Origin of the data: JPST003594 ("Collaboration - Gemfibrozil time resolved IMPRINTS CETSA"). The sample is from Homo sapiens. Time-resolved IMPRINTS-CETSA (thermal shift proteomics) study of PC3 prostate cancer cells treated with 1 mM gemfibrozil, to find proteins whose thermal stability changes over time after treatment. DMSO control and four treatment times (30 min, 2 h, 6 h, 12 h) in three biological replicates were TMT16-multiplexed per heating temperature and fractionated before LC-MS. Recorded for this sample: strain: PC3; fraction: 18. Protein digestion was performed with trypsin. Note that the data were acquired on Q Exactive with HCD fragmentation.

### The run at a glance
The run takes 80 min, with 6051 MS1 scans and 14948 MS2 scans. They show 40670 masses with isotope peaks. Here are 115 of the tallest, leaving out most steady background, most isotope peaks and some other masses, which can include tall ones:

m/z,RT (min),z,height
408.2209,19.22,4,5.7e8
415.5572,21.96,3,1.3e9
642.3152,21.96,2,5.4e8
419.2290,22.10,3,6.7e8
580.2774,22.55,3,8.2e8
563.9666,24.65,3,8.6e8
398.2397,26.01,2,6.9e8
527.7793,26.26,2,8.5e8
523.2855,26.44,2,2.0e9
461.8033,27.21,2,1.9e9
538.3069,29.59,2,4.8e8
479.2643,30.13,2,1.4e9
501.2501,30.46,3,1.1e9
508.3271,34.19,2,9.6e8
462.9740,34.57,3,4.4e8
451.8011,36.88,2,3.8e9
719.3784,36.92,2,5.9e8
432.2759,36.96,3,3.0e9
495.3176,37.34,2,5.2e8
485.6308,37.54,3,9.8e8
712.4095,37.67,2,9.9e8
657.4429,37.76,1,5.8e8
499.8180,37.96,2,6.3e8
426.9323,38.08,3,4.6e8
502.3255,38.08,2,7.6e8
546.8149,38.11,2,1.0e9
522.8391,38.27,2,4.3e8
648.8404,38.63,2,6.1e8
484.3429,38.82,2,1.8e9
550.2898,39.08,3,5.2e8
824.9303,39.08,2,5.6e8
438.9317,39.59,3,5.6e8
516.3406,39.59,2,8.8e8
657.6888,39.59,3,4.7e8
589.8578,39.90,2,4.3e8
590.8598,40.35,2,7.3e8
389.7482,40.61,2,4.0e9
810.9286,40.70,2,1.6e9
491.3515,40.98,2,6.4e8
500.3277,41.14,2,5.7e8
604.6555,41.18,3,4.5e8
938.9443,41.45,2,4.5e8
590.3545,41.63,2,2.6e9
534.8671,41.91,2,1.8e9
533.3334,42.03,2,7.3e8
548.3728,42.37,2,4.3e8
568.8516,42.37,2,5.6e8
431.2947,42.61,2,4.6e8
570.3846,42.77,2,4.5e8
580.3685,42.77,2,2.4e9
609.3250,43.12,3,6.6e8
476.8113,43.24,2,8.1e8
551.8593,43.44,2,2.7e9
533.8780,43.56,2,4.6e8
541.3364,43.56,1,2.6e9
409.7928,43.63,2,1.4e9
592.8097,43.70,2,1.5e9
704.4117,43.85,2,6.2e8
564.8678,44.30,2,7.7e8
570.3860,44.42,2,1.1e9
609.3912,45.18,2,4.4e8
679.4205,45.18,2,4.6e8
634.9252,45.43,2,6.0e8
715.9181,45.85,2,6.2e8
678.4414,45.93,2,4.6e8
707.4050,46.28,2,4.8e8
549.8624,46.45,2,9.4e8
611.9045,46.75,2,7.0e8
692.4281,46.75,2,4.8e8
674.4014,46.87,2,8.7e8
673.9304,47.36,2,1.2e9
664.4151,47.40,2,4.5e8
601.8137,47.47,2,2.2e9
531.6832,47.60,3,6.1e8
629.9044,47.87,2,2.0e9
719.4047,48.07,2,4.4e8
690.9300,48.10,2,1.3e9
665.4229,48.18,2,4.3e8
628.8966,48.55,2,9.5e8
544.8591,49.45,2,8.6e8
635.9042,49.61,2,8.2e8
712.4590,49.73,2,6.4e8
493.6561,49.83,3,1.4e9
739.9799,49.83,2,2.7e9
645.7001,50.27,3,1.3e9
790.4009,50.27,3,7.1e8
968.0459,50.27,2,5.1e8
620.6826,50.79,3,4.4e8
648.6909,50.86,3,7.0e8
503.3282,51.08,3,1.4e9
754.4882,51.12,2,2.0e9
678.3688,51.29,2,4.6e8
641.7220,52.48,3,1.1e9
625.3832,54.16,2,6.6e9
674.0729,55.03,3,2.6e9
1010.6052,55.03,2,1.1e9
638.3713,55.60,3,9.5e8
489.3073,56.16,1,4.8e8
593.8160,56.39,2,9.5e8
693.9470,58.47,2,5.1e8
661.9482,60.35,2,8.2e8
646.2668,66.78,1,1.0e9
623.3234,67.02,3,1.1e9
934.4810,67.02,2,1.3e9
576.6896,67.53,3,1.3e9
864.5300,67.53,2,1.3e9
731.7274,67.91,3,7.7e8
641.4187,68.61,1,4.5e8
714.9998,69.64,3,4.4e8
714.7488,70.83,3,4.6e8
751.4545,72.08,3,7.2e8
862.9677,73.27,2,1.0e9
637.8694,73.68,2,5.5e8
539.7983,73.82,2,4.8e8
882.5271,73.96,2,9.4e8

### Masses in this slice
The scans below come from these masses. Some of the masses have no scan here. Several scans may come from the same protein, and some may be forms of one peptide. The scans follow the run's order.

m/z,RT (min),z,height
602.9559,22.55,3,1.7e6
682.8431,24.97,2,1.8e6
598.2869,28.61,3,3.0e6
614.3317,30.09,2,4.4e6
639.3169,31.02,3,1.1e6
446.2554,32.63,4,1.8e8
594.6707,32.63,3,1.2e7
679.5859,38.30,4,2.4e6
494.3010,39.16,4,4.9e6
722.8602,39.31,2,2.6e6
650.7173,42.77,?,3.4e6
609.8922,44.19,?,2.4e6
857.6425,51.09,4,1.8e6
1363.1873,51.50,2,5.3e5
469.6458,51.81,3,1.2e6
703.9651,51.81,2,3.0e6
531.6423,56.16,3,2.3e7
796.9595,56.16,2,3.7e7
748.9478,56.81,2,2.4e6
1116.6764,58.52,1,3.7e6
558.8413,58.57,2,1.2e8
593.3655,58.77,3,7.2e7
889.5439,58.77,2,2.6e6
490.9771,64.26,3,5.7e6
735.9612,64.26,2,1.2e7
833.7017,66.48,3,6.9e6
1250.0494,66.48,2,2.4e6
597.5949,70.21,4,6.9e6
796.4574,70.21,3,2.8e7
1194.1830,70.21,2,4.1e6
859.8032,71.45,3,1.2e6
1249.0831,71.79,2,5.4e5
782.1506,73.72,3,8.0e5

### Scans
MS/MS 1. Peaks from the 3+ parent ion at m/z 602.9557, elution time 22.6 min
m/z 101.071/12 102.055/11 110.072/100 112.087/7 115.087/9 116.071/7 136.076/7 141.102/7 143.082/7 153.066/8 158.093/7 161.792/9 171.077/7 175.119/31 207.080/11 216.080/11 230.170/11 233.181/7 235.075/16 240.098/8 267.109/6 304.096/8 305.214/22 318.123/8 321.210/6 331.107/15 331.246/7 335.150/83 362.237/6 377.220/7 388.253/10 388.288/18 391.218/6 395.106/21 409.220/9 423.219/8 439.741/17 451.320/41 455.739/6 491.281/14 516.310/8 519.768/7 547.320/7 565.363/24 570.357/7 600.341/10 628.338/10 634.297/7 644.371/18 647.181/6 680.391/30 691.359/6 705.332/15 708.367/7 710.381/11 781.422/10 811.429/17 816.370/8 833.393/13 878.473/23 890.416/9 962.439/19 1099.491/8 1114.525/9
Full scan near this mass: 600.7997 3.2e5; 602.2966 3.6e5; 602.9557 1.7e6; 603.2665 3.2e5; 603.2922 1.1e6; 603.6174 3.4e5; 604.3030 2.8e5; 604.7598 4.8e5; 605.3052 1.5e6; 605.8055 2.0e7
Proposed sequence: [TMTpro]-M[Oxidation]QQHEQALADC[Carbamidomethyl]R (0.99)
Ions assigned:
  101.07 immonium Q
  102.06 immonium E
  110.07 immonium H
  112.09 immonium R-NH3
  158.09 y1-NH3
  175.12 y1
  305.21 intact tag
  318.12 y2-NH3
  335.15 y2
  423.22 b4²⁺
  516.31 b2-CH4SO
  634.30 y5
  644.37 b3-CH4SO
  705.33 y6
  708.37 b3
  781.42 b4-CH4SO
  816.37 y7-NH3
  833.39 y7
  962.44 y8
  1099.49 y9

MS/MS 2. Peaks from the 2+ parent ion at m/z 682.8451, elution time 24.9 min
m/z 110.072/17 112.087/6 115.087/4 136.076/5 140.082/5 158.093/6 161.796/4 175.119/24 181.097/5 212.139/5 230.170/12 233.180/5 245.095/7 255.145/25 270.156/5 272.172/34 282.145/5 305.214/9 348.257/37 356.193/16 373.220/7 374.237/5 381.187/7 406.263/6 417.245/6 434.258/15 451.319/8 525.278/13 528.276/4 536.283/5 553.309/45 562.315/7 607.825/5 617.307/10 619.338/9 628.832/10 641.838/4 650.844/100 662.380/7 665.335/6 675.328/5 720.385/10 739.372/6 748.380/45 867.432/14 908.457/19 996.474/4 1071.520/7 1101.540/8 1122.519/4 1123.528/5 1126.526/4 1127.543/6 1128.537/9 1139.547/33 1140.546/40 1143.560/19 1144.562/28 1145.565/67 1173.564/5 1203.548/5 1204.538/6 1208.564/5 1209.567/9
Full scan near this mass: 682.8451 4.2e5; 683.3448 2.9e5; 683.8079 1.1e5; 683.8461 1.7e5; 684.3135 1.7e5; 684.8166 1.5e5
Proposed sequence: [TMTpro]-EQGEPM[Oxidation]TPR (0.99)
Ions assigned:
  112.09 immonium R-NH3
  158.09 y1-NH3
  175.12 y1
  255.15 y2-NH3
  272.17 y2
  305.21 intact tag
  356.19 y3-NH3
  373.22 y3
  406.26 a1
  434.26 b1
  553.31 y5-CH4SO
  562.32 b2
  617.31 y5
  619.34 b3
  650.84 precursor-CH4SO²⁺
  720.39 a4
  739.37 y7-CH4SO
  748.38 b4
  867.43 y8-CH4SO

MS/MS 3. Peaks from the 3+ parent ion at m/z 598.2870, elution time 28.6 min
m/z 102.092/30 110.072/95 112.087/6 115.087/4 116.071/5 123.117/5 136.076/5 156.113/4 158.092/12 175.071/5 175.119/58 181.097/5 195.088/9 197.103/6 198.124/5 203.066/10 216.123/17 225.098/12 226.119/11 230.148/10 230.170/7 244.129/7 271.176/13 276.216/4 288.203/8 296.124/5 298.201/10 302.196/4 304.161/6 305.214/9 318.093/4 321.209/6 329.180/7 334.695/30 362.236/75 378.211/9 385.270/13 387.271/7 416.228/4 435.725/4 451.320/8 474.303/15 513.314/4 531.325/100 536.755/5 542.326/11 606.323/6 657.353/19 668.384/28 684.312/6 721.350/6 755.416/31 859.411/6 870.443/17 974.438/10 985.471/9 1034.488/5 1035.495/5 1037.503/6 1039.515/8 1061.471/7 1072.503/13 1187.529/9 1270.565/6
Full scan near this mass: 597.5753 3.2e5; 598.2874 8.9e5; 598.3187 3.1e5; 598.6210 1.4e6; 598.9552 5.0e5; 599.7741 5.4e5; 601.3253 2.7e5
Proposed sequence: [TMTpro]-GPM[Oxidation]DSDDSHGSVLR (0.99)
Ions assigned:
  110.07 immonium H
  112.09 immonium R-NH3
  158.09 y1-NH3
  175.07 DS-CO internal
  175.12 y1
  195.09 HG internal
  197.10 SH-CO internal
  203.07 DS internal
  225.10 SH internal
  226.12 GSV-H2O internal
  244.13 GSV internal
  271.18 y2-NH3
  288.20 y2
  305.21 intact tag
  318.09 DSD internal
  334.70 y6²⁺
  362.24 b1
  378.21 y7²⁺
  387.27 y3
  435.73 y8²⁺
  474.30 y4
  513.31 y5-H2O
  531.33 y5
  536.76 y10²⁺
  542.33 b3-CH4SO
  606.32 b3
  657.35 b4-CH4SO
  668.38 y6
  721.35 b4
  755.42 y7
  859.41 b6-CH4SO
  870.44 y8
  974.44 b7-CH4SO
  985.47 y9
  1061.47 b8-CH4SO
  1072.50 y10
  1187.53 y11
  1270.57 y12-CH4SO

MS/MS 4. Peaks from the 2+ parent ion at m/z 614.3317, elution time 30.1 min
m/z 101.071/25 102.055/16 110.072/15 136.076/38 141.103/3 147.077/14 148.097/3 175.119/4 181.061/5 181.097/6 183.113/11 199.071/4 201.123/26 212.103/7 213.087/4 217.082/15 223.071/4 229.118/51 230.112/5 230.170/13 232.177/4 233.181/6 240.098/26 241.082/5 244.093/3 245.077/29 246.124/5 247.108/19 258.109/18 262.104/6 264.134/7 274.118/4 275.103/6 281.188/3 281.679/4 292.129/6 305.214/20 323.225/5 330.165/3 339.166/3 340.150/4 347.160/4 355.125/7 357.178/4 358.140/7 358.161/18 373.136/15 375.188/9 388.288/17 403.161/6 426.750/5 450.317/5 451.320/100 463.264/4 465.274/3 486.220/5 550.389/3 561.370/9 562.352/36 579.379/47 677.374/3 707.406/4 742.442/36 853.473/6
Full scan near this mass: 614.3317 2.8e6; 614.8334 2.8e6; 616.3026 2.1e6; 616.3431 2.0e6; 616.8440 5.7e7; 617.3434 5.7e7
Proposed sequence: LDEQYQK[TMTpro] (0.98)
Ions assigned:
  101.07 immonium Q
  102.06 immonium E
  136.08 immonium Y
  201.12 a2
  217.08 DE-CO internal
  229.12 b2
  230.11 EQ-CO internal
  240.10 EQ-H2O internal
  245.08 DE internal
  258.11 EQ internal
  264.13 QY-CO internal
  292.13 QY internal
  305.21 intact tag
  330.17 a3
  340.15 b3-H2O
  355.13 DEQ-H2O internal
  358.16 b3
  373.14 DEQ internal
  451.32 y1
  486.22 b4
  561.37 y2-H2O
  562.35 y2-NH3
  579.38 y2
  742.44 y3
  853.47 y4-NH3

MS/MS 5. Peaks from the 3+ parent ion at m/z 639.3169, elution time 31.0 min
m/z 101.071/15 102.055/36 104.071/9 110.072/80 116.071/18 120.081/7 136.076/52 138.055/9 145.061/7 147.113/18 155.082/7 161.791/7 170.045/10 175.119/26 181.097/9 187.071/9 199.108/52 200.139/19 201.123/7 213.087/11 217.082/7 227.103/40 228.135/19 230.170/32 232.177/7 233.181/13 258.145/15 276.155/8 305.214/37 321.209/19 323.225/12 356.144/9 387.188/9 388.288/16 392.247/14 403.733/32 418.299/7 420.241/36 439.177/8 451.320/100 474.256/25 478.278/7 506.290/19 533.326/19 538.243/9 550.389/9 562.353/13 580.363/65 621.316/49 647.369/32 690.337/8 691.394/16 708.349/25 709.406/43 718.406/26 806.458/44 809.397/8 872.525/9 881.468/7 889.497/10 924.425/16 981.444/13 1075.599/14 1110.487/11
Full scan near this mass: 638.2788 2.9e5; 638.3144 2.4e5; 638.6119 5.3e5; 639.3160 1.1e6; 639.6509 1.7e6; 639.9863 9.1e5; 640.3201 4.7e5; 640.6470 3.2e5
Proposed sequence: [TMTpro]-SNDSTDGEPEEK[TMTpro] (0.99)
Ions assigned:
  102.06 immonium E
  305.21 intact tag
  356.14 EPE internal
  392.25 b1
  403.73 y4²⁺
  451.32 y1
  506.29 b2
  562.35 y2-H2O
  580.36 y2
  621.32 b3
  690.34 b4-H2O
  691.39 y3-H2O
  708.35 b4
  709.41 y3
  806.46 y4
  809.40 b5
  924.43 b6
  981.44 b7
  1110.49 b8

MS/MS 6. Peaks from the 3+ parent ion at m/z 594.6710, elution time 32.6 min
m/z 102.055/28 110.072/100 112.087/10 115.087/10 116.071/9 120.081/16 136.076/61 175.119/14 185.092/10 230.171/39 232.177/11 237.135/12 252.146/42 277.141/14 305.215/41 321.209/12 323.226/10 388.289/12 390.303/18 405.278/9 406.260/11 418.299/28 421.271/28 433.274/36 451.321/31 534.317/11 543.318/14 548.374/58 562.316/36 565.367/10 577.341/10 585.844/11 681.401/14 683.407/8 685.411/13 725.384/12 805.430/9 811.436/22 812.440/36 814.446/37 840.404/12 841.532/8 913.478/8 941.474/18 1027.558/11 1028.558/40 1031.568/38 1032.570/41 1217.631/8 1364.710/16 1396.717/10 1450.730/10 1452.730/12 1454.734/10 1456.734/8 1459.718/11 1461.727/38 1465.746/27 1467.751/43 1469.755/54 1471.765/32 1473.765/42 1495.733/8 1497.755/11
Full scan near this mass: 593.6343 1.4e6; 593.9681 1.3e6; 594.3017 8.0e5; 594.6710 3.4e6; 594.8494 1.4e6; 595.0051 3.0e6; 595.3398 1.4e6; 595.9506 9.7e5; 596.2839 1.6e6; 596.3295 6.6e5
Proposed sequence: [TMTpro]-LFC[Carbamidomethyl]SEHRPK[TMTpro] (0.99)
Ions assigned:
  102.06 immonium E
  110.07 immonium H
  112.09 immonium R-NH3
  120.08 immonium F
  305.22 intact tag
  390.30 a1
  418.30 b1
  421.27 y4²⁺
  451.32 y1
  548.37 y2
  565.37 b2
  841.53 y4
  913.48 a5
  941.47 b5
  1217.63 y7
  1364.71 y8

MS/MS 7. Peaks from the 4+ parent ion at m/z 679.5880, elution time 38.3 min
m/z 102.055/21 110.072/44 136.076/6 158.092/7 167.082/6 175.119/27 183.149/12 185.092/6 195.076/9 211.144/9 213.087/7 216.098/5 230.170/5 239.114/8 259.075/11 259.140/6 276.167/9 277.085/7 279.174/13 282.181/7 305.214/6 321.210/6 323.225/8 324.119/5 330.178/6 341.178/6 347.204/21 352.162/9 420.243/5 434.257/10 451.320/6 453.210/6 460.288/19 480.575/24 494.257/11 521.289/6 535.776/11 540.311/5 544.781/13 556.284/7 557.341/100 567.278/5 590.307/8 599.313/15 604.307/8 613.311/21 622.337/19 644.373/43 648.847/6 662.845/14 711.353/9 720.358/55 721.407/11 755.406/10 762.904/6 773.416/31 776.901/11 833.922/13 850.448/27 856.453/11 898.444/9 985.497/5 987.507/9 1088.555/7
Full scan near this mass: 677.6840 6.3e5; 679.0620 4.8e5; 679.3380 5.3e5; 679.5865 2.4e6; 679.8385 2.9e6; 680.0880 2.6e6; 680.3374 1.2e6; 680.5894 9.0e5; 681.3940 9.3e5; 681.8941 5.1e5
Proposed sequence: [TMTpro]-ESTVEHTHVDINEM[Oxidation]ESPLATR (0.99)
Ions assigned:
  102.06 immonium E
  110.07 immonium H
  158.09 y1-NH3
  167.08 SP-H2O internal
  175.12 y1
  183.15 PL-CO internal
  185.09 SP internal
  211.14 PL internal
  239.11 HT internal
  259.08 EM[Oxidation]-H2O internal
  259.14 y2-NH3
  276.17 y2
  277.09 EM[Oxidation] internal
  279.17 y5²⁺
  282.18 PLA internal
  305.21 intact tag
  330.18 y3-NH3
  347.20 y3
  352.16 HVD internal
  434.26 b1
  453.21 THVD internal
  460.29 y4
  480.58 b10³⁺
  494.26 b6²⁺
  521.29 b2
  535.78 b7-H2O²⁺
  540.31 y5-NH3
  544.78 b7²⁺
  556.28 b12³⁺
  557.34 y5
  604.31 b8-H2O²⁺
  613.31 b8²⁺
  622.34 b3
  644.37 y6
  662.85 b9²⁺
  711.35 b10-H2O²⁺
  720.36 b10²⁺
  721.41 b4
  755.41 y7-H2O
  773.42 y7
  776.90 b11²⁺
  833.92 b12²⁺
  850.45 b5
  856.45 y8-CH4SO
  898.44 b13²⁺
  985.50 y9-CH4SO
  987.51 b6
  1088.56 b7

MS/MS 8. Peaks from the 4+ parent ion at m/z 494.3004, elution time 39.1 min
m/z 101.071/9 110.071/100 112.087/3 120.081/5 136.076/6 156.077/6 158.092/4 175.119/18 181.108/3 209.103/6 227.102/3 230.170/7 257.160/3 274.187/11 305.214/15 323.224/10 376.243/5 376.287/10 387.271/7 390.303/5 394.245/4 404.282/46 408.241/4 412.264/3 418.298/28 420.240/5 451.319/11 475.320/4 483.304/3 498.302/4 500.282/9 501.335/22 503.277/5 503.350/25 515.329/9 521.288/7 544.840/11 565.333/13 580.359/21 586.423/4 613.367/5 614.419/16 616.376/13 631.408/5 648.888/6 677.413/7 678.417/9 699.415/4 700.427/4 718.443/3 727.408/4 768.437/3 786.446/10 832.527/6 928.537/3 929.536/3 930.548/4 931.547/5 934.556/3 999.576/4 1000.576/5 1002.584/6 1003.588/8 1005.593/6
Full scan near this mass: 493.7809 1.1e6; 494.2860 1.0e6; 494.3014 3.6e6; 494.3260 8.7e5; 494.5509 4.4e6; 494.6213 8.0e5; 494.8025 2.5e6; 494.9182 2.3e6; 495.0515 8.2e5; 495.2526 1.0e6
Proposed sequence: [TMTpro]-LM[Oxidation]LHAAIARPEK[TMTpro] (0.99)
Ions assigned:
  110.07 immonium H
  112.09 immonium R-NH3
  305.21 intact tag
  390.30 a1
  408.24 b4²⁺
  412.26 AIAR internal
  418.30 b1
  451.32 y1
  501.34 b2-CH4SO
  544.84 y7²⁺
  565.33 b2
  580.36 y2
  614.42 b3-CH4SO
  648.89 y9²⁺
  677.41 y3
  678.42 b3

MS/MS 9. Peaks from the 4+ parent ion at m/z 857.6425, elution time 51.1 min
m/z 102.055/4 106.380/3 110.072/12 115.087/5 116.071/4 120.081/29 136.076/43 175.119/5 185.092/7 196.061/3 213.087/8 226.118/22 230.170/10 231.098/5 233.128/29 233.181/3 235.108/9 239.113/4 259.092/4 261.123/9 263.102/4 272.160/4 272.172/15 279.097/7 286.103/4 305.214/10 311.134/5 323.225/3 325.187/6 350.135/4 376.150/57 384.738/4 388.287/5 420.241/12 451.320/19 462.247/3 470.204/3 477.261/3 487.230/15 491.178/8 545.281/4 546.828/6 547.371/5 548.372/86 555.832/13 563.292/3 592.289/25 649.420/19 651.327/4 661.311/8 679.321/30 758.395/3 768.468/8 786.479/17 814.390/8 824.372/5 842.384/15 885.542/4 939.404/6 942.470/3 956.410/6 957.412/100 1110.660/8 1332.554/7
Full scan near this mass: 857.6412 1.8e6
Proposed sequence: [TMTpro]-DGDSYDPYDFSDTEEEM[Oxidation]PQVHTPK[TMTpro] isolated at M+1 (0.99)
Ions assigned:
  102.06 immonium E
  110.07 immonium H
  120.08 immonium F
  136.08 immonium Y
  185.09 DP-CO internal
  213.09 DP internal
  226.12 PQ internal
  231.10 TE internal
  233.13 PY-CO internal
  235.11 FS internal
  239.11 HT internal
  259.09 EE internal
  261.12 PY internal
  263.10 DF internal
  279.10 YD internal
  305.21 intact tag
  325.19 PQV internal
  350.14 DFS internal
  376.15 YDP internal
  384.74 y4-H2O²⁺
  420.24 b1
  451.32 y1
  462.25 PQVH internal
  477.26 b2
  491.18 DPYD internal
  546.83 y7-H2O²⁺
  548.37 y2
  555.83 y7²⁺
  563.29 PQVHT internal
  592.29 b3
  649.42 y3
  651.33 a4
  661.31 b4-H2O
  679.32 b4
  758.40 y10²⁺
  768.47 y4-H2O
  786.48 y4
  814.39 a5
  824.37 b5-H2O
  842.38 b5
  885.54 y5
  939.40 b6-H2O
  957.41 b6
  1110.66 y7
  1332.55 b9

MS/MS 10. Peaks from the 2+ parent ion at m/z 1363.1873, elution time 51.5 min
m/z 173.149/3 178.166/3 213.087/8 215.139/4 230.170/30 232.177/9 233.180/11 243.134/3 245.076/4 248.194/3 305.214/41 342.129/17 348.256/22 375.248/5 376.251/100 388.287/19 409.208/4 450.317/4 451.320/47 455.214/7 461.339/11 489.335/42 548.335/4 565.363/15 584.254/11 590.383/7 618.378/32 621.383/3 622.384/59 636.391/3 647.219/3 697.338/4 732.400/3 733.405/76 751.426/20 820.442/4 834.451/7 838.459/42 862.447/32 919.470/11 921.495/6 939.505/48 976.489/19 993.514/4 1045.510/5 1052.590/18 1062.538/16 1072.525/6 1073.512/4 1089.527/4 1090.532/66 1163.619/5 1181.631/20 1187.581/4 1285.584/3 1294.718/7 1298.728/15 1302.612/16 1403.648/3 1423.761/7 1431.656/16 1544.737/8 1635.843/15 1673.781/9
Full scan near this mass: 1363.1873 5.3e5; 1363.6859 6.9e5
Proposed sequence: [TMTpro]-AIEDEGGNPDEIEITSEGNK[TMTpro] (0.99)
Ions assigned:
  213.09 PD internal
  215.14 IT internal
  243.13 IE internal
  245.08 ED internal
  305.21 intact tag
  342.13 PDE internal
  348.26 a1
  376.25 b1
  451.32 y1
  455.21 PDEI internal
  461.34 a2
  489.34 b2
  548.34 y2-NH3
  565.36 y2
  584.25 PDEIE internal
  590.38 a3
  618.38 b3
  622.38 y3
  697.34 PDEIEI internal
  733.41 b4
  751.43 y4
  820.44 y5-H2O
  834.45 a5
  838.46 y5
  862.45 b5
  919.47 b6
  921.50 y6-H2O
  939.51 y6
  976.49 b7
  1052.59 y7
  1062.54 a8
  1072.53 b8-H2O
  1073.51 b8-NH3
  1090.53 b8
  1163.62 y8-H2O
  1181.63 y8
  1187.58 b9
  1285.58 b10-NH3
  1294.72 y9
  1302.61 b10
  1423.76 y10
  1431.66 b11
  1544.74 b12
  1635.84 y12
  1673.78 b13

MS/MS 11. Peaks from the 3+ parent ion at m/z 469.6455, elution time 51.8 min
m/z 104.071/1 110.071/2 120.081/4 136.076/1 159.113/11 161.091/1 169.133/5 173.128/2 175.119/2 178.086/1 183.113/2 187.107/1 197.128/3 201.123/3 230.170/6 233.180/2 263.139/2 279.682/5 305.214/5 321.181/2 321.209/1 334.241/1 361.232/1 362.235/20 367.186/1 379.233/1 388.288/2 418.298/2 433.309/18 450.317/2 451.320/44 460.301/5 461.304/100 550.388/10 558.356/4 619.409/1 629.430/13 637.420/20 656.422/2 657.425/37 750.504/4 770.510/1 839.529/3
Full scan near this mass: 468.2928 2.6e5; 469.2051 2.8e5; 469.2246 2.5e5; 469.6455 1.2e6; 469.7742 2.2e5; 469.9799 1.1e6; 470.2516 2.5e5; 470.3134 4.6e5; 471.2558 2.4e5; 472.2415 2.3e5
Proposed sequence: [TMTpro]-GVPVISVK[TMTpro] (0.99)
Ions assigned:
  159.11 SV-CO internal
  169.13 VP-CO internal
  173.13 IS-CO internal
  183.11 IS-H2O internal
  187.11 SV internal
  197.13 VP internal
  201.12 IS internal
  305.21 intact tag
  334.24 a1
  362.24 b1
  433.31 a2
  451.32 y1
  461.30 b2
  550.39 y2
  558.36 b3
  619.41 y3-H2O
  629.43 a4
  637.42 y3
  657.43 b4
  750.50 y4
  770.51 b5
  839.53 b6-H2O

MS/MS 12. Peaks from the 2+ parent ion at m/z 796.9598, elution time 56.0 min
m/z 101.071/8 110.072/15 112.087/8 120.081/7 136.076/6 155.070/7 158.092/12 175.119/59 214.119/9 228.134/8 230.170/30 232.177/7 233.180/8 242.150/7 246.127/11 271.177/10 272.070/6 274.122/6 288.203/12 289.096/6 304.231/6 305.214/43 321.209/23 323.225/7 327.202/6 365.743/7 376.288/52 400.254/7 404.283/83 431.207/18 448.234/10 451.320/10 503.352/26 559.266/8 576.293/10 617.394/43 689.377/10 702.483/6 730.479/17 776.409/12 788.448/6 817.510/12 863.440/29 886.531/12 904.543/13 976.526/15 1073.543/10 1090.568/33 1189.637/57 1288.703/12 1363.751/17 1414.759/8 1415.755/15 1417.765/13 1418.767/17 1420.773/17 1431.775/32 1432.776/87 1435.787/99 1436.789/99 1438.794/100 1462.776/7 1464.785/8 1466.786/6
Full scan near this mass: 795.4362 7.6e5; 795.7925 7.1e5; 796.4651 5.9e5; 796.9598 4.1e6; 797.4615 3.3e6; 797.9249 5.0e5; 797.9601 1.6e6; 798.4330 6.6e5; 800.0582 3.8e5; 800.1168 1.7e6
Proposed sequence: [TMTpro]-VVNISSLQC[Carbamidomethyl]LR (0.99)
Ions assigned:
  101.07 immonium Q
  112.09 immonium R-NH3
  158.09 y1-NH3
  175.12 y1
  214.12 VN internal
  228.13 NI internal
  242.15 LQ internal
  246.13 C[Carbamidomethyl]L-CO internal
  271.18 y2-NH3
  274.12 C[Carbamidomethyl]L internal
  288.20 y2
  289.10 QC[Carbamidomethyl] internal
  305.21 intact tag
  327.20 VNI internal
  376.29 a1
  404.28 b1
  431.21 y3-NH3
  448.23 y3
  503.35 b2
  559.27 y4-NH3
  576.29 y4
  617.39 b3
  689.38 y5
  702.48 a4
  730.48 b4
  776.41 y6
  788.45 precursor-NH3²⁺
  817.51 b5
  863.44 y7
  886.53 b6-H2O
  904.54 b6
  976.53 y8
  1073.54 y9-NH3
  1090.57 y9
  1189.64 y10

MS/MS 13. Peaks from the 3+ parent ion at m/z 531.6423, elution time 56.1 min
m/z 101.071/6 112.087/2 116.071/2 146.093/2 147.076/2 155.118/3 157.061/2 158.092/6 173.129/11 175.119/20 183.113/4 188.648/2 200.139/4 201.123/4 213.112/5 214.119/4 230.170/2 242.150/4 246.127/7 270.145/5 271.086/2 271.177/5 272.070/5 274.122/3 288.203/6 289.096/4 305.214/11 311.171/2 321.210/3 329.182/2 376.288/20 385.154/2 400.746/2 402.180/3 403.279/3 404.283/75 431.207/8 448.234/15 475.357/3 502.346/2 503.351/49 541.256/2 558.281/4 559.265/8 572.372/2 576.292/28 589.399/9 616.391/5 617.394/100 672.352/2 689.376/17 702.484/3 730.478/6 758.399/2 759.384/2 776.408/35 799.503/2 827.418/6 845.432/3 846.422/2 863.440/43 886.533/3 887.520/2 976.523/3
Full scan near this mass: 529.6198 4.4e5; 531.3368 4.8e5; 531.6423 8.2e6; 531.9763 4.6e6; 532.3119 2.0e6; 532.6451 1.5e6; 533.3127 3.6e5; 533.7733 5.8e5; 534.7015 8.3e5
The same neutral mass as scan 12, at another charge and at about the same time. Shared peaks include that scan's y1, y2, y3, y4, y5, y6, y7 and y8.
Proposed sequence: [TMTpro]-VVNISSLQC[Carbamidomethyl]LR (0.99)
Ions assigned:
  101.07 immonium Q
  112.09 immonium R-NH3
  158.09 y1-NH3
  173.13 IS-CO internal
  175.12 y1
  183.11 IS-H2O internal
  201.12 IS internal
  214.12 VN internal
  242.15 LQ internal
  246.13 C[Carbamidomethyl]L-CO internal
  271.18 y2-NH3
  274.12 C[Carbamidomethyl]L internal
  288.20 y2
  289.10 QC[Carbamidomethyl] internal
  305.21 intact tag
  311.17 SLQ-H2O internal
  329.18 SLQ internal
  376.29 a1
  402.18 LQC[Carbamidomethyl] internal
  404.28 b1
  431.21 y3-NH3
  448.23 y3
  475.36 a2
  503.35 b2
  558.28 y4-H2O
  559.27 y4-NH3
  576.29 y4
  589.40 a3
  617.39 b3
  672.35 y5-NH3
  689.38 y5
  702.48 a4
  730.48 b4
  758.40 y6-H2O
  759.38 y6-NH3
  776.41 y6
  799.50 b5-H2O
  845.43 y7-H2O
  846.42 y7-NH3
  863.44 y7
  886.53 b6-H2O
  887.52 b6-NH3
  976.52 y8

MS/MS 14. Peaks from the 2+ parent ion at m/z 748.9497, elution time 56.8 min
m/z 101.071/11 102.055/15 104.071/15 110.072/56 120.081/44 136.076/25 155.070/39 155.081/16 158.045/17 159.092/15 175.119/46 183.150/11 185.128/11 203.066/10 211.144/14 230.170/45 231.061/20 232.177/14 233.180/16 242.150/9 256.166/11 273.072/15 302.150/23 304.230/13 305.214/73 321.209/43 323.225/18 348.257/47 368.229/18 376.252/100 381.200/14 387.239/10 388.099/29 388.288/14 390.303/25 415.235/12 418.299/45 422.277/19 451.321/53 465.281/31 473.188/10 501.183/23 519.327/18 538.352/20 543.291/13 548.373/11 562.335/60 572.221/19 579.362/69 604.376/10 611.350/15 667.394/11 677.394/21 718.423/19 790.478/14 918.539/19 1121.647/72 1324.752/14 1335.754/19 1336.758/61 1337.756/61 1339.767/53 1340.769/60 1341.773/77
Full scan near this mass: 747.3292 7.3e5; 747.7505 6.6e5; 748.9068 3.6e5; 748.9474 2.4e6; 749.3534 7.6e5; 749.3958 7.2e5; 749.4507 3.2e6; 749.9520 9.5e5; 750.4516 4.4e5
Proposed sequence: [TMTpro]-APGFLQPPPLR (0.99)
Ions assigned:
  101.07 immonium Q
  120.08 immonium F
  175.12 y1
  302.15 PGF internal
  305.21 intact tag
  348.26 a1
  368.23 y3-NH3
  376.25 b1
  415.24 PGFL internal
  465.28 y4-NH3
  543.29 PGFLQ internal
  562.34 y5-NH3
  579.36 y5
  677.39 b4
  790.48 b5
  918.54 b6
  1121.65 y10

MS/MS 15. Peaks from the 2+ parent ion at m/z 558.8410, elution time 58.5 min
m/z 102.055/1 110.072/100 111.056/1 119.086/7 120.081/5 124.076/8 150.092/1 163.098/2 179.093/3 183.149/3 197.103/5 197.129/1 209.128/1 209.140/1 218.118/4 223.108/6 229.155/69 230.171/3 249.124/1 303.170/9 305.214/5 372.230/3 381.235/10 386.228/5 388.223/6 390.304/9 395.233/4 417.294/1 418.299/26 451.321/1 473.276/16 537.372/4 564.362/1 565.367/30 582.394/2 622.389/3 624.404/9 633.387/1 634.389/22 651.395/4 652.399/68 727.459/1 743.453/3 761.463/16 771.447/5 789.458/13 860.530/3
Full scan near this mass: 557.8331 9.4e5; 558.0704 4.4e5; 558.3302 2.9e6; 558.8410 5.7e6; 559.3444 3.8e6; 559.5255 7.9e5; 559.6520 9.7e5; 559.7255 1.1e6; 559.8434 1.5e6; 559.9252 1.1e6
Proposed sequence: [TMTpro]-LFSHVPL (0.90)
Ions assigned:
  110.07 immonium H
  120.08 immonium F
  197.13 VP internal
  229.16 y2
  305.21 intact tag
  386.23 b4-H2O²⁺
  390.30 a1
  395.23 b4²⁺
  418.30 b1
  537.37 a2
  565.37 b2
  624.40 a3
  634.39 b3-H2O
  652.40 b3
  761.46 a4
  771.45 b4-H2O
  789.46 b4

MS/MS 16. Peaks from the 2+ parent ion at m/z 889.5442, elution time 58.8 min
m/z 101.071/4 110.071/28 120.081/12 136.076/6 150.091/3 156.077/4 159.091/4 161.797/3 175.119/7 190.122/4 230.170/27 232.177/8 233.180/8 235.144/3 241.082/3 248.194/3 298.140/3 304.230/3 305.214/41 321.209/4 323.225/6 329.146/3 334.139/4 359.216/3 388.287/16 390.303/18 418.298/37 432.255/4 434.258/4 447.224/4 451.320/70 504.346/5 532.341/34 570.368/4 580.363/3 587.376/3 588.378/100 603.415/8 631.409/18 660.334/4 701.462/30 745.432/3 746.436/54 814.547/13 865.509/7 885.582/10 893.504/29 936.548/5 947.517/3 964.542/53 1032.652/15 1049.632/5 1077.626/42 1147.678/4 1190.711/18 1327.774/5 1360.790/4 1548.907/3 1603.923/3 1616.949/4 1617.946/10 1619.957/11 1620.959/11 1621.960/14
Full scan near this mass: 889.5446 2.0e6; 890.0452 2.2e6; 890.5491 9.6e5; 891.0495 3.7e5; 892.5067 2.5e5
Proposed sequence: [TMTpro]-LNVDFALIHK[TMTpro] (0.99)
Ions assigned:
  110.07 immonium H
  120.08 immonium F
  305.21 intact tag
  329.15 NVD internal
  334.14 DFA internal
  390.30 a1
  418.30 b1
  447.22 DFAL internal
  451.32 y1
  504.35 a2
  532.34 b2
  570.37 y2-H2O
  588.38 y2
  603.42 a3
  631.41 b3
  701.46 y3
  746.44 b4
  814.55 y4
  865.51 a5
  885.58 y5
  893.50 b5
  936.55 a6
  947.52 b6-NH3
  964.54 b6
  1032.65 y6
  1049.63 a7
  1077.63 b7
  1147.68 y7
  1190.71 b8
  1327.77 b9
  1360.79 y9

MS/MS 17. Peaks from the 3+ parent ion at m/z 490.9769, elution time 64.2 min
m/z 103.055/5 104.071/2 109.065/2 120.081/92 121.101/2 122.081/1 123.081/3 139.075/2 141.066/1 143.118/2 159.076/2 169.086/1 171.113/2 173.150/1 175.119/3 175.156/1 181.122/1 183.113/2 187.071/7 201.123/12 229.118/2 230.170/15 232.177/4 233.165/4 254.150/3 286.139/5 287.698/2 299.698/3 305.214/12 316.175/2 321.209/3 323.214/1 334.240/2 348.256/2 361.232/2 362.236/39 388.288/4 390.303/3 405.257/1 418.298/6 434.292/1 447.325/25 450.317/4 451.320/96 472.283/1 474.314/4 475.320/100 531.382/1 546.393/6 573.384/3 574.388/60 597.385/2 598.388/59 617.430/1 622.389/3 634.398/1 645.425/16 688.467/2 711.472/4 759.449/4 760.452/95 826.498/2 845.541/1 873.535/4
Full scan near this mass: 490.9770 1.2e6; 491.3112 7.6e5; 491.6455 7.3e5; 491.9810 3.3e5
Proposed sequence: [TMTpro]-GIVADLFK[TMTpro] (0.99)
Ions assigned:
  120.08 immonium F
  143.12 VA-CO internal
  159.08 AD-CO internal
  171.11 VA internal
  187.07 AD internal
  201.12 DL-CO internal
  229.12 DL internal
  286.14 VAD internal
  299.70 y2²⁺
  305.21 intact tag
  334.24 a1
  362.24 b1
  434.29 y1-NH3
  447.33 a2
  451.32 y1
  475.32 b2
  546.39 a3
  574.39 b3
  598.39 y2
  617.43 a4
  645.43 b4
  711.47 y3
  760.45 b5
  826.50 y4
  845.54 a6
  873.54 b6

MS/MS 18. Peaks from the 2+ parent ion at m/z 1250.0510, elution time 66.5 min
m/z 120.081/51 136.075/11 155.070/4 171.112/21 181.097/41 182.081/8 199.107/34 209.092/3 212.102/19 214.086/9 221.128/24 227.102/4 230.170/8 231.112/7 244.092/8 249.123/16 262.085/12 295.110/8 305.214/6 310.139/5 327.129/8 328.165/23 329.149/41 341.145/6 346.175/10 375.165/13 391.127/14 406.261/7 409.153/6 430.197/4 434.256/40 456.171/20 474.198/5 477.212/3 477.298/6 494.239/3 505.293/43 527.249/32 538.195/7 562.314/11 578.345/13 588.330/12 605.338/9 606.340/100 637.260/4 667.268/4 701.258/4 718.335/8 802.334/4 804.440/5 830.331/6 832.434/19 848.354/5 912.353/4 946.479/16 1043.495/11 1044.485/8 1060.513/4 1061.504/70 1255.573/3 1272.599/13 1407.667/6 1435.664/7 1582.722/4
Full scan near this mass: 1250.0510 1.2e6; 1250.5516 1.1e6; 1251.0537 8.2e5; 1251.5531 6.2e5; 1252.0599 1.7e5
Proposed sequence: [TMTpro]-EATPENDPNYFM[Oxidation]NEPTFY (0.99)
Ions assigned:
  120.08 immonium F
  136.08 immonium Y
  171.11 TP-CO internal
  181.10 TP-H2O internal
  182.08 y1
  199.11 TP internal
  209.09 PE-H2O internal
  212.10 PN internal
  221.13 TF-CO internal
  227.10 PE internal
  231.11 TF-H2O internal
  244.09 EN internal
  249.12 TF internal
  262.09 M[Oxidation]N internal
  295.11 FM[Oxidation] internal
  305.21 intact tag
  327.13 NDP internal
  328.17 PTF-H2O internal
  329.15 y2
  341.15 PEN internal
  346.18 PTF internal
  375.17 PNY internal
  391.13 M[Oxidation]NE internal
  406.26 a1
  409.15 FM[Oxidation]N internal
  430.20 y3
  434.26 b1
  456.17 PEND internal
  477.30 a2
  505.29 b2
  527.25 y4
  538.20 FM[Oxidation]NE internal
  578.35 a3
  588.33 b3-H2O
  606.34 b3
  667.27 PENDPN internal
  804.44 a5
  832.43 b5
  946.48 b6
  1043.50 b7-H2O
  1044.49 b7-NH3
  1061.50 b7
  1255.57 b9-NH3
  1272.60 b9
  1407.67 a10
  1435.66 b10
  1582.72 b11

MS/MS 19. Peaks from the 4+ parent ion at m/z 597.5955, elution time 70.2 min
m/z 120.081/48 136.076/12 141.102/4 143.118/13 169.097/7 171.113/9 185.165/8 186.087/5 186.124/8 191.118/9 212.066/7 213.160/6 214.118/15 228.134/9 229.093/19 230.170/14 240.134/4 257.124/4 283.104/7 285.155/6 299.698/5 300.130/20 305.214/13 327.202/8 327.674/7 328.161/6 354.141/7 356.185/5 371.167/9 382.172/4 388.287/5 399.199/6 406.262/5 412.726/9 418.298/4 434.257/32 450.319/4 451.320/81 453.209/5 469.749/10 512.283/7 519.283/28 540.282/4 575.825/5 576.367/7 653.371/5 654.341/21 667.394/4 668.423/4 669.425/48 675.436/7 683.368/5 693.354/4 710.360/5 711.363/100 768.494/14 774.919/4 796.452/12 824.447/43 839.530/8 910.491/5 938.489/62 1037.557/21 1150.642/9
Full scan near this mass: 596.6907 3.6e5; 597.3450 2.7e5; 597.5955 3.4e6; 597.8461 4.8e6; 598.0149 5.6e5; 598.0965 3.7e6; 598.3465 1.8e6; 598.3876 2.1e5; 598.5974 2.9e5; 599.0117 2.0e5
Proposed sequence: [TMTpro]-EYGGLNVLVNNAAVAFK[TMTpro] (0.99)
Ions assigned:
  120.08 immonium F
  136.08 immonium Y
  143.12 GL-CO internal
  171.11 GL internal
  185.17 VL-CO internal
  186.09 NA internal
  186.12 NV-CO internal
  213.16 VL internal
  214.12 NV internal
  228.13 LN internal
  229.09 NN internal
  257.12 NAA internal
  285.16 GLN internal
  299.70 y2²⁺
  300.13 NNA internal
  305.21 intact tag
  327.20 LNV internal
  328.16 VNN internal
  371.17 NNAA internal
  399.20 VNNA internal
  406.26 a1
  434.26 b1
  451.32 y1
  654.34 b3
  667.39 y10-NH3²⁺
  669.43 y3
  683.37 a4
  693.35 b4-H2O
  711.36 b4
  768.49 y4
  796.45 precursor³⁺
  824.45 b5
  839.53 y5
  910.49 a6
  938.49 b6
  1037.56 b7
  1150.64 b8

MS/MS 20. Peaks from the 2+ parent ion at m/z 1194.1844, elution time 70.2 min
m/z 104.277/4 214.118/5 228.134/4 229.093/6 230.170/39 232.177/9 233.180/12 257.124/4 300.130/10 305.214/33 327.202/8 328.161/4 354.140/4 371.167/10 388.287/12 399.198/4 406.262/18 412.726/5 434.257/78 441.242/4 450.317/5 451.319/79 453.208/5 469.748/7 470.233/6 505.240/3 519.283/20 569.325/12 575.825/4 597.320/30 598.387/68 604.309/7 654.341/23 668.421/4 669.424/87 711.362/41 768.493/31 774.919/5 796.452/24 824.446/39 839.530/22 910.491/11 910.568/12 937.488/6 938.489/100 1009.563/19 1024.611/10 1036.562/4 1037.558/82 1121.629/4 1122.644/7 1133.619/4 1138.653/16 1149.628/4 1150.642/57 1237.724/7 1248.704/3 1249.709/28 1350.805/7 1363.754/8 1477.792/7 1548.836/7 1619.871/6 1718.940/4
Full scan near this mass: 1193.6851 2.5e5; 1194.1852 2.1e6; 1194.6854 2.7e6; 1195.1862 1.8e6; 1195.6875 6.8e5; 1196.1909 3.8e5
Same neutral mass as scan 19, in a different charge state and at about the same time. Shared peaks include that scan's b5, b6, b7, b8, y1, y3, y4 and y5.
Proposed sequence: [TMTpro]-EYGGLNVLVNNAAVAFK[TMTpro] (0.99)
Ions assigned:
  214.12 NV internal
  228.13 LN internal
  229.09 NN internal
  257.12 NAA internal
  300.13 NNA internal
  305.21 intact tag
  327.20 LNV internal
  328.16 VNN internal
  371.17 NNAA internal
  399.20 VNNA internal
  406.26 a1
  434.26 b1
  441.24 LVNN internal
  451.32 y1
  569.33 a2
  597.32 b2
  598.39 y2
  654.34 b3
  669.42 y3
  711.36 b4
  768.49 y4
  796.45 a5
  824.45 b5
  839.53 y5
  910.49 a6
  910.57 y6
  938.49 b6
  1009.56 a7
  1024.61 y7
  1037.56 b7
  1121.63 y8-NH3
  1122.64 a8
  1133.62 b8-NH3
  1138.65 y8
  1150.64 b8
  1237.72 y9
  1249.71 b9
  1350.81 y10
  1363.75 b10
  1477.79 b11
  1548.84 b12
  1619.87 b13
  1718.94 b14

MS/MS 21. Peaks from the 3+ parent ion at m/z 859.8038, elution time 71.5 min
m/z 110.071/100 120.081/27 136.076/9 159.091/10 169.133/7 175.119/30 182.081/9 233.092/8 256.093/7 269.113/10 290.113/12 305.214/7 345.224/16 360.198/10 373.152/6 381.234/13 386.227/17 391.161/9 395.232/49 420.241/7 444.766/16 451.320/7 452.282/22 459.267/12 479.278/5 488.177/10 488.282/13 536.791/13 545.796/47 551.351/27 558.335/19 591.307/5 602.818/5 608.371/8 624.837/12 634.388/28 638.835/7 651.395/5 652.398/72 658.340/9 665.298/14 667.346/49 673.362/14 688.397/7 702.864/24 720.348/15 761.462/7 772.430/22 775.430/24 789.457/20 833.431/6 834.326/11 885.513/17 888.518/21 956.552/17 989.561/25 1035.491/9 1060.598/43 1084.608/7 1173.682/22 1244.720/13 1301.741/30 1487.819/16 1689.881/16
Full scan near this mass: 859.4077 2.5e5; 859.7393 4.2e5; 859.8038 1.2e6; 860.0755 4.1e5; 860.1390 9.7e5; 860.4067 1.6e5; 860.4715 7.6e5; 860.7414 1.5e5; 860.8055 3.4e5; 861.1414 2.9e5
Proposed sequence: [TMTpro]-FVTHVSDWGALATISTLEAVR (0.99)
Ions assigned:
  110.07 immonium H
  120.08 immonium F
  159.09 immonium W
  175.12 y1
  305.21 intact tag
  345.22 y3
  386.23 b4-H2O²⁺
  395.23 b4²⁺
  444.77 b5²⁺
  452.28 b1
  479.28 b6-H2O²⁺
  488.28 b6²⁺
  536.79 b7-H2O²⁺
  545.80 b7²⁺
  551.35 b2
  634.39 b3-H2O
  638.84 b8²⁺
  652.40 b3
  658.34 b9-H2O²⁺
  667.35 b9²⁺
  688.40 y6
  702.86 b10²⁺
  761.46 a4
  775.43 y7
  789.46 b4
  888.52 b5
  989.56 y9
  1060.60 y10
  1173.68 y11
  1244.72 y12
  1301.74 y13
  1487.82 y14
  1689.88 b13

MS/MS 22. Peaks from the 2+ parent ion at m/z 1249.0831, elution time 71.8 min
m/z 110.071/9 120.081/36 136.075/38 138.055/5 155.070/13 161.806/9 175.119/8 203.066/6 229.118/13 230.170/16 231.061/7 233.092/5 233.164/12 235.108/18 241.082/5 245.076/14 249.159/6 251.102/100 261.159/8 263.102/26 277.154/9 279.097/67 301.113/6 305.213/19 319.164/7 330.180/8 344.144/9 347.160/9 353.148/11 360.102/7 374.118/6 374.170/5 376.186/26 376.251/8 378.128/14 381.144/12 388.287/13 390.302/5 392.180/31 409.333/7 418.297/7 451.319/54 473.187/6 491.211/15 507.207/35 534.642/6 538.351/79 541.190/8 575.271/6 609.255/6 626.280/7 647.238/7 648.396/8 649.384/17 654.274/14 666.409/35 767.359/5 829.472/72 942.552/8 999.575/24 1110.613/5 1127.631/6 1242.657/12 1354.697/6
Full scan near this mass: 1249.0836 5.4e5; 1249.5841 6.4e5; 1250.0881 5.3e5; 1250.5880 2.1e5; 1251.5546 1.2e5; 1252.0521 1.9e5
Proposed sequence: DYLDFLDDEEDQGIYQSK[TMTpro] (0.99)
Ions assigned:
  120.08 immonium F
  136.08 immonium Y
  203.07 DD-CO internal
  229.12 LD internal
  231.06 DD internal
  233.16 FL-CO internal
  235.11 DF-CO internal
  245.08 DE internal
  249.16 YL-CO internal
  251.10 a2
  261.16 FL internal
  263.10 DF internal
  277.15 YL internal
  279.10 b2
  301.11 DQG internal
  305.21 intact tag
  344.14 LDD internal
  360.10 DDE internal
  374.12 DEE internal
  374.17 b3-H2O
  376.19 LDF internal
  392.18 b3
  451.32 y1
  473.19 LDDE internal
  491.21 DFLD internal
  507.21 b4
  538.35 y2
  626.28 a5
  648.40 y3-H2O
  649.38 y3-NH3
  654.27 b5
  666.41 y3
  767.36 b6
  829.47 y4
  942.55 y5
  999.58 y6
  1110.61 y7-NH3
  1127.63 y7
  1242.66 y8

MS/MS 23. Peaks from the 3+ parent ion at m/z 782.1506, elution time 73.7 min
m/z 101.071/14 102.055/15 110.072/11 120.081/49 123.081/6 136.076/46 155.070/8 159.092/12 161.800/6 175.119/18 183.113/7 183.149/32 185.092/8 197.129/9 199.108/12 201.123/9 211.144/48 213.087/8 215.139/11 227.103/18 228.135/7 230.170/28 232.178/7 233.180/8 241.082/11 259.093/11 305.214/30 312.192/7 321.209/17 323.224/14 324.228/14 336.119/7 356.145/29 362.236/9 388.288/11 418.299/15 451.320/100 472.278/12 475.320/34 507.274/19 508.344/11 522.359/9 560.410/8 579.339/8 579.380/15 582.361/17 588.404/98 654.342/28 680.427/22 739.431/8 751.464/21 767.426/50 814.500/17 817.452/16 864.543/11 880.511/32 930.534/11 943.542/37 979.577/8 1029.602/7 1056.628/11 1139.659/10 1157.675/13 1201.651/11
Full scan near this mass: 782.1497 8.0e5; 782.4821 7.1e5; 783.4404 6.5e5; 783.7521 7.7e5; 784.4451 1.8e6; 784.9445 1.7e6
Proposed sequence: [TMTpro]-GLLPEELTPLILATQK[TMTpro] (0.99)
Ions assigned:
  101.07 immonium Q
  102.06 immonium E
  305.21 intact tag
  312.19 LTP internal
  324.23 LLP internal
  356.15 PEE internal
  362.24 b1
  451.32 y1
  475.32 b2
  560.41 a3
  579.38 y2
  588.40 b3
  680.43 y3
  751.46 y4
  814.50 b5
  864.54 y5
  943.54 b6
  1056.63 b7
  1139.66 b8-H2O
  1157.68 b8

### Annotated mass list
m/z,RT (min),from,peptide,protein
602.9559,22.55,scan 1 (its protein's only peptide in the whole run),[TMTpro]-M[Oxidation]QQHEQALADC[Carbamidomethyl]R,STUB1 (rests on one peptide)
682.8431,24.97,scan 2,[TMTpro]-EQGEPM[Oxidation]TPR,DHX38
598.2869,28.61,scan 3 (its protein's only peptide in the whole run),[TMTpro]-GPM[Oxidation]DSDDSHGSVLR,NAXD (rests on one peptide)
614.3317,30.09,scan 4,LDEQYQK[TMTpro],VBP1
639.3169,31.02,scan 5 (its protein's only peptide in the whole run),[TMTpro]-SNDSTDGEPEEK[TMTpro],BTAF1 (rests on one peptide)
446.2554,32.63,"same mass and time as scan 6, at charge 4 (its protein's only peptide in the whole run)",[TMTpro]-LFC[Carbamidomethyl]SEHRPK[TMTpro],HMGB2 (rests on one peptide)
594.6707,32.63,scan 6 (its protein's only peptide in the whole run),[TMTpro]-LFC[Carbamidomethyl]SEHRPK[TMTpro],HMGB2 (rests on one peptide)
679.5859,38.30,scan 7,[TMTpro]-ESTVEHTHVDINEM[Oxidation]ESPLATR,NT5C2
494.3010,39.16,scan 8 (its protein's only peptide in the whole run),[TMTpro]-LM[Oxidation]LHAAIARPEK[TMTpro],ABHD10 (rests on one peptide)
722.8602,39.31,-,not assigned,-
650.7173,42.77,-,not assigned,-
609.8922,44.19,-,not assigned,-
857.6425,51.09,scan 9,[TMTpro]-DGDSYDPYDFSDTEEEM[Oxidation]PQVHTPK[TMTpro] isolated at M+1,MCM3
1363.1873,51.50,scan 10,[TMTpro]-AIEDEGGNPDEIEITSEGNK[TMTpro],SAFB
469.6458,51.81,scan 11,[TMTpro]-GVPVISVK[TMTpro],SAFB
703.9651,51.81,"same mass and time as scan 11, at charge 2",[TMTpro]-GVPVISVK[TMTpro],SAFB
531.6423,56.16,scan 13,[TMTpro]-VVNISSLQC[Carbamidomethyl]LR,CBR3
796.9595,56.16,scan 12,[TMTpro]-VVNISSLQC[Carbamidomethyl]LR,CBR3
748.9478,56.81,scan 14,[TMTpro]-APGFLQPPPLR,PAIP1
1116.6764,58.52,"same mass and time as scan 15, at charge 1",[TMTpro]-LFSHVPL,PRPS1 (or a close relative)
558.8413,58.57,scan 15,[TMTpro]-LFSHVPL,PRPS1 (or a close relative)
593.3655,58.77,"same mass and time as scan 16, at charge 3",[TMTpro]-LNVDFALIHK[TMTpro],PRPS1 (or a close relative)
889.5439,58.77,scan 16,[TMTpro]-LNVDFALIHK[TMTpro],PRPS1 (or a close relative)
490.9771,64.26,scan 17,[TMTpro]-GIVADLFK[TMTpro],ETFA
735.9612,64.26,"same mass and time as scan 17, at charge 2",[TMTpro]-GIVADLFK[TMTpro],ETFA
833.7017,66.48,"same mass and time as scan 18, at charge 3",[TMTpro]-EATPENDPNYFM[Oxidation]NEPTFY,PAIP1
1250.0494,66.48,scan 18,[TMTpro]-EATPENDPNYFM[Oxidation]NEPTFY,PAIP1
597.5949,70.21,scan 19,[TMTpro]-EYGGLNVLVNNAAVAFK[TMTpro],CBR3
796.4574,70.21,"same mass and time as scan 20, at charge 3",[TMTpro]-EYGGLNVLVNNAAVAFK[TMTpro],CBR3
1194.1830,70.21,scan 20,[TMTpro]-EYGGLNVLVNNAAVAFK[TMTpro],CBR3
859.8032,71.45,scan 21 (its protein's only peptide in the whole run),[TMTpro]-FVTHVSDWGALATISTLEAVR,CREG1 (rests on one peptide)
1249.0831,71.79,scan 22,DYLDFLDDEEDQGIYQSK[TMTpro],MCM3
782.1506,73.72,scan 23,[TMTpro]-GLLPEELTPLILATQK[TMTpro],ETFA

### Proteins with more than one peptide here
- Scans 9 and 22: 2 peptides of DNA replication licensing factor MCM3 (MCM3, P25205). These scans cover residues 18-35 and 701-724 of its 808 residues.
- Scans 10 and 11: 2 peptides of Scaffold attachment factor B1 (SAFB, Q15424). These scans cover residues 64-83 and 571-578 of its 915 residues.
- Scans 12, 13, 19 and 20: 2 peptides of Carbonyl reductase [NADPH] 3 (CBR3, O75828). These scans cover residues 80-96 and 135-145 of its 277 residues.
- Scans 14 and 18: 2 peptides of Polyadenylate-binding protein-interacting protein 1 (PAIP1, Q9H074). These scans cover residues 50-60 and 388-405 of its 479 residues.
- Scans 15 and 16: 2 peptides of Ribose-phosphate pyrophosphokinase 1 (PRPS1, P60891). These scans cover residues 185-194 and 312-318 of its 318 residues. Each could also come from a close relative.
- Scans 17 and 23: 2 peptides of Electron transfer flavoprotein subunit alpha, mitochondrial (ETFA, P13804). These scans cover residues 86-101 and 314-321 of its 333 residues.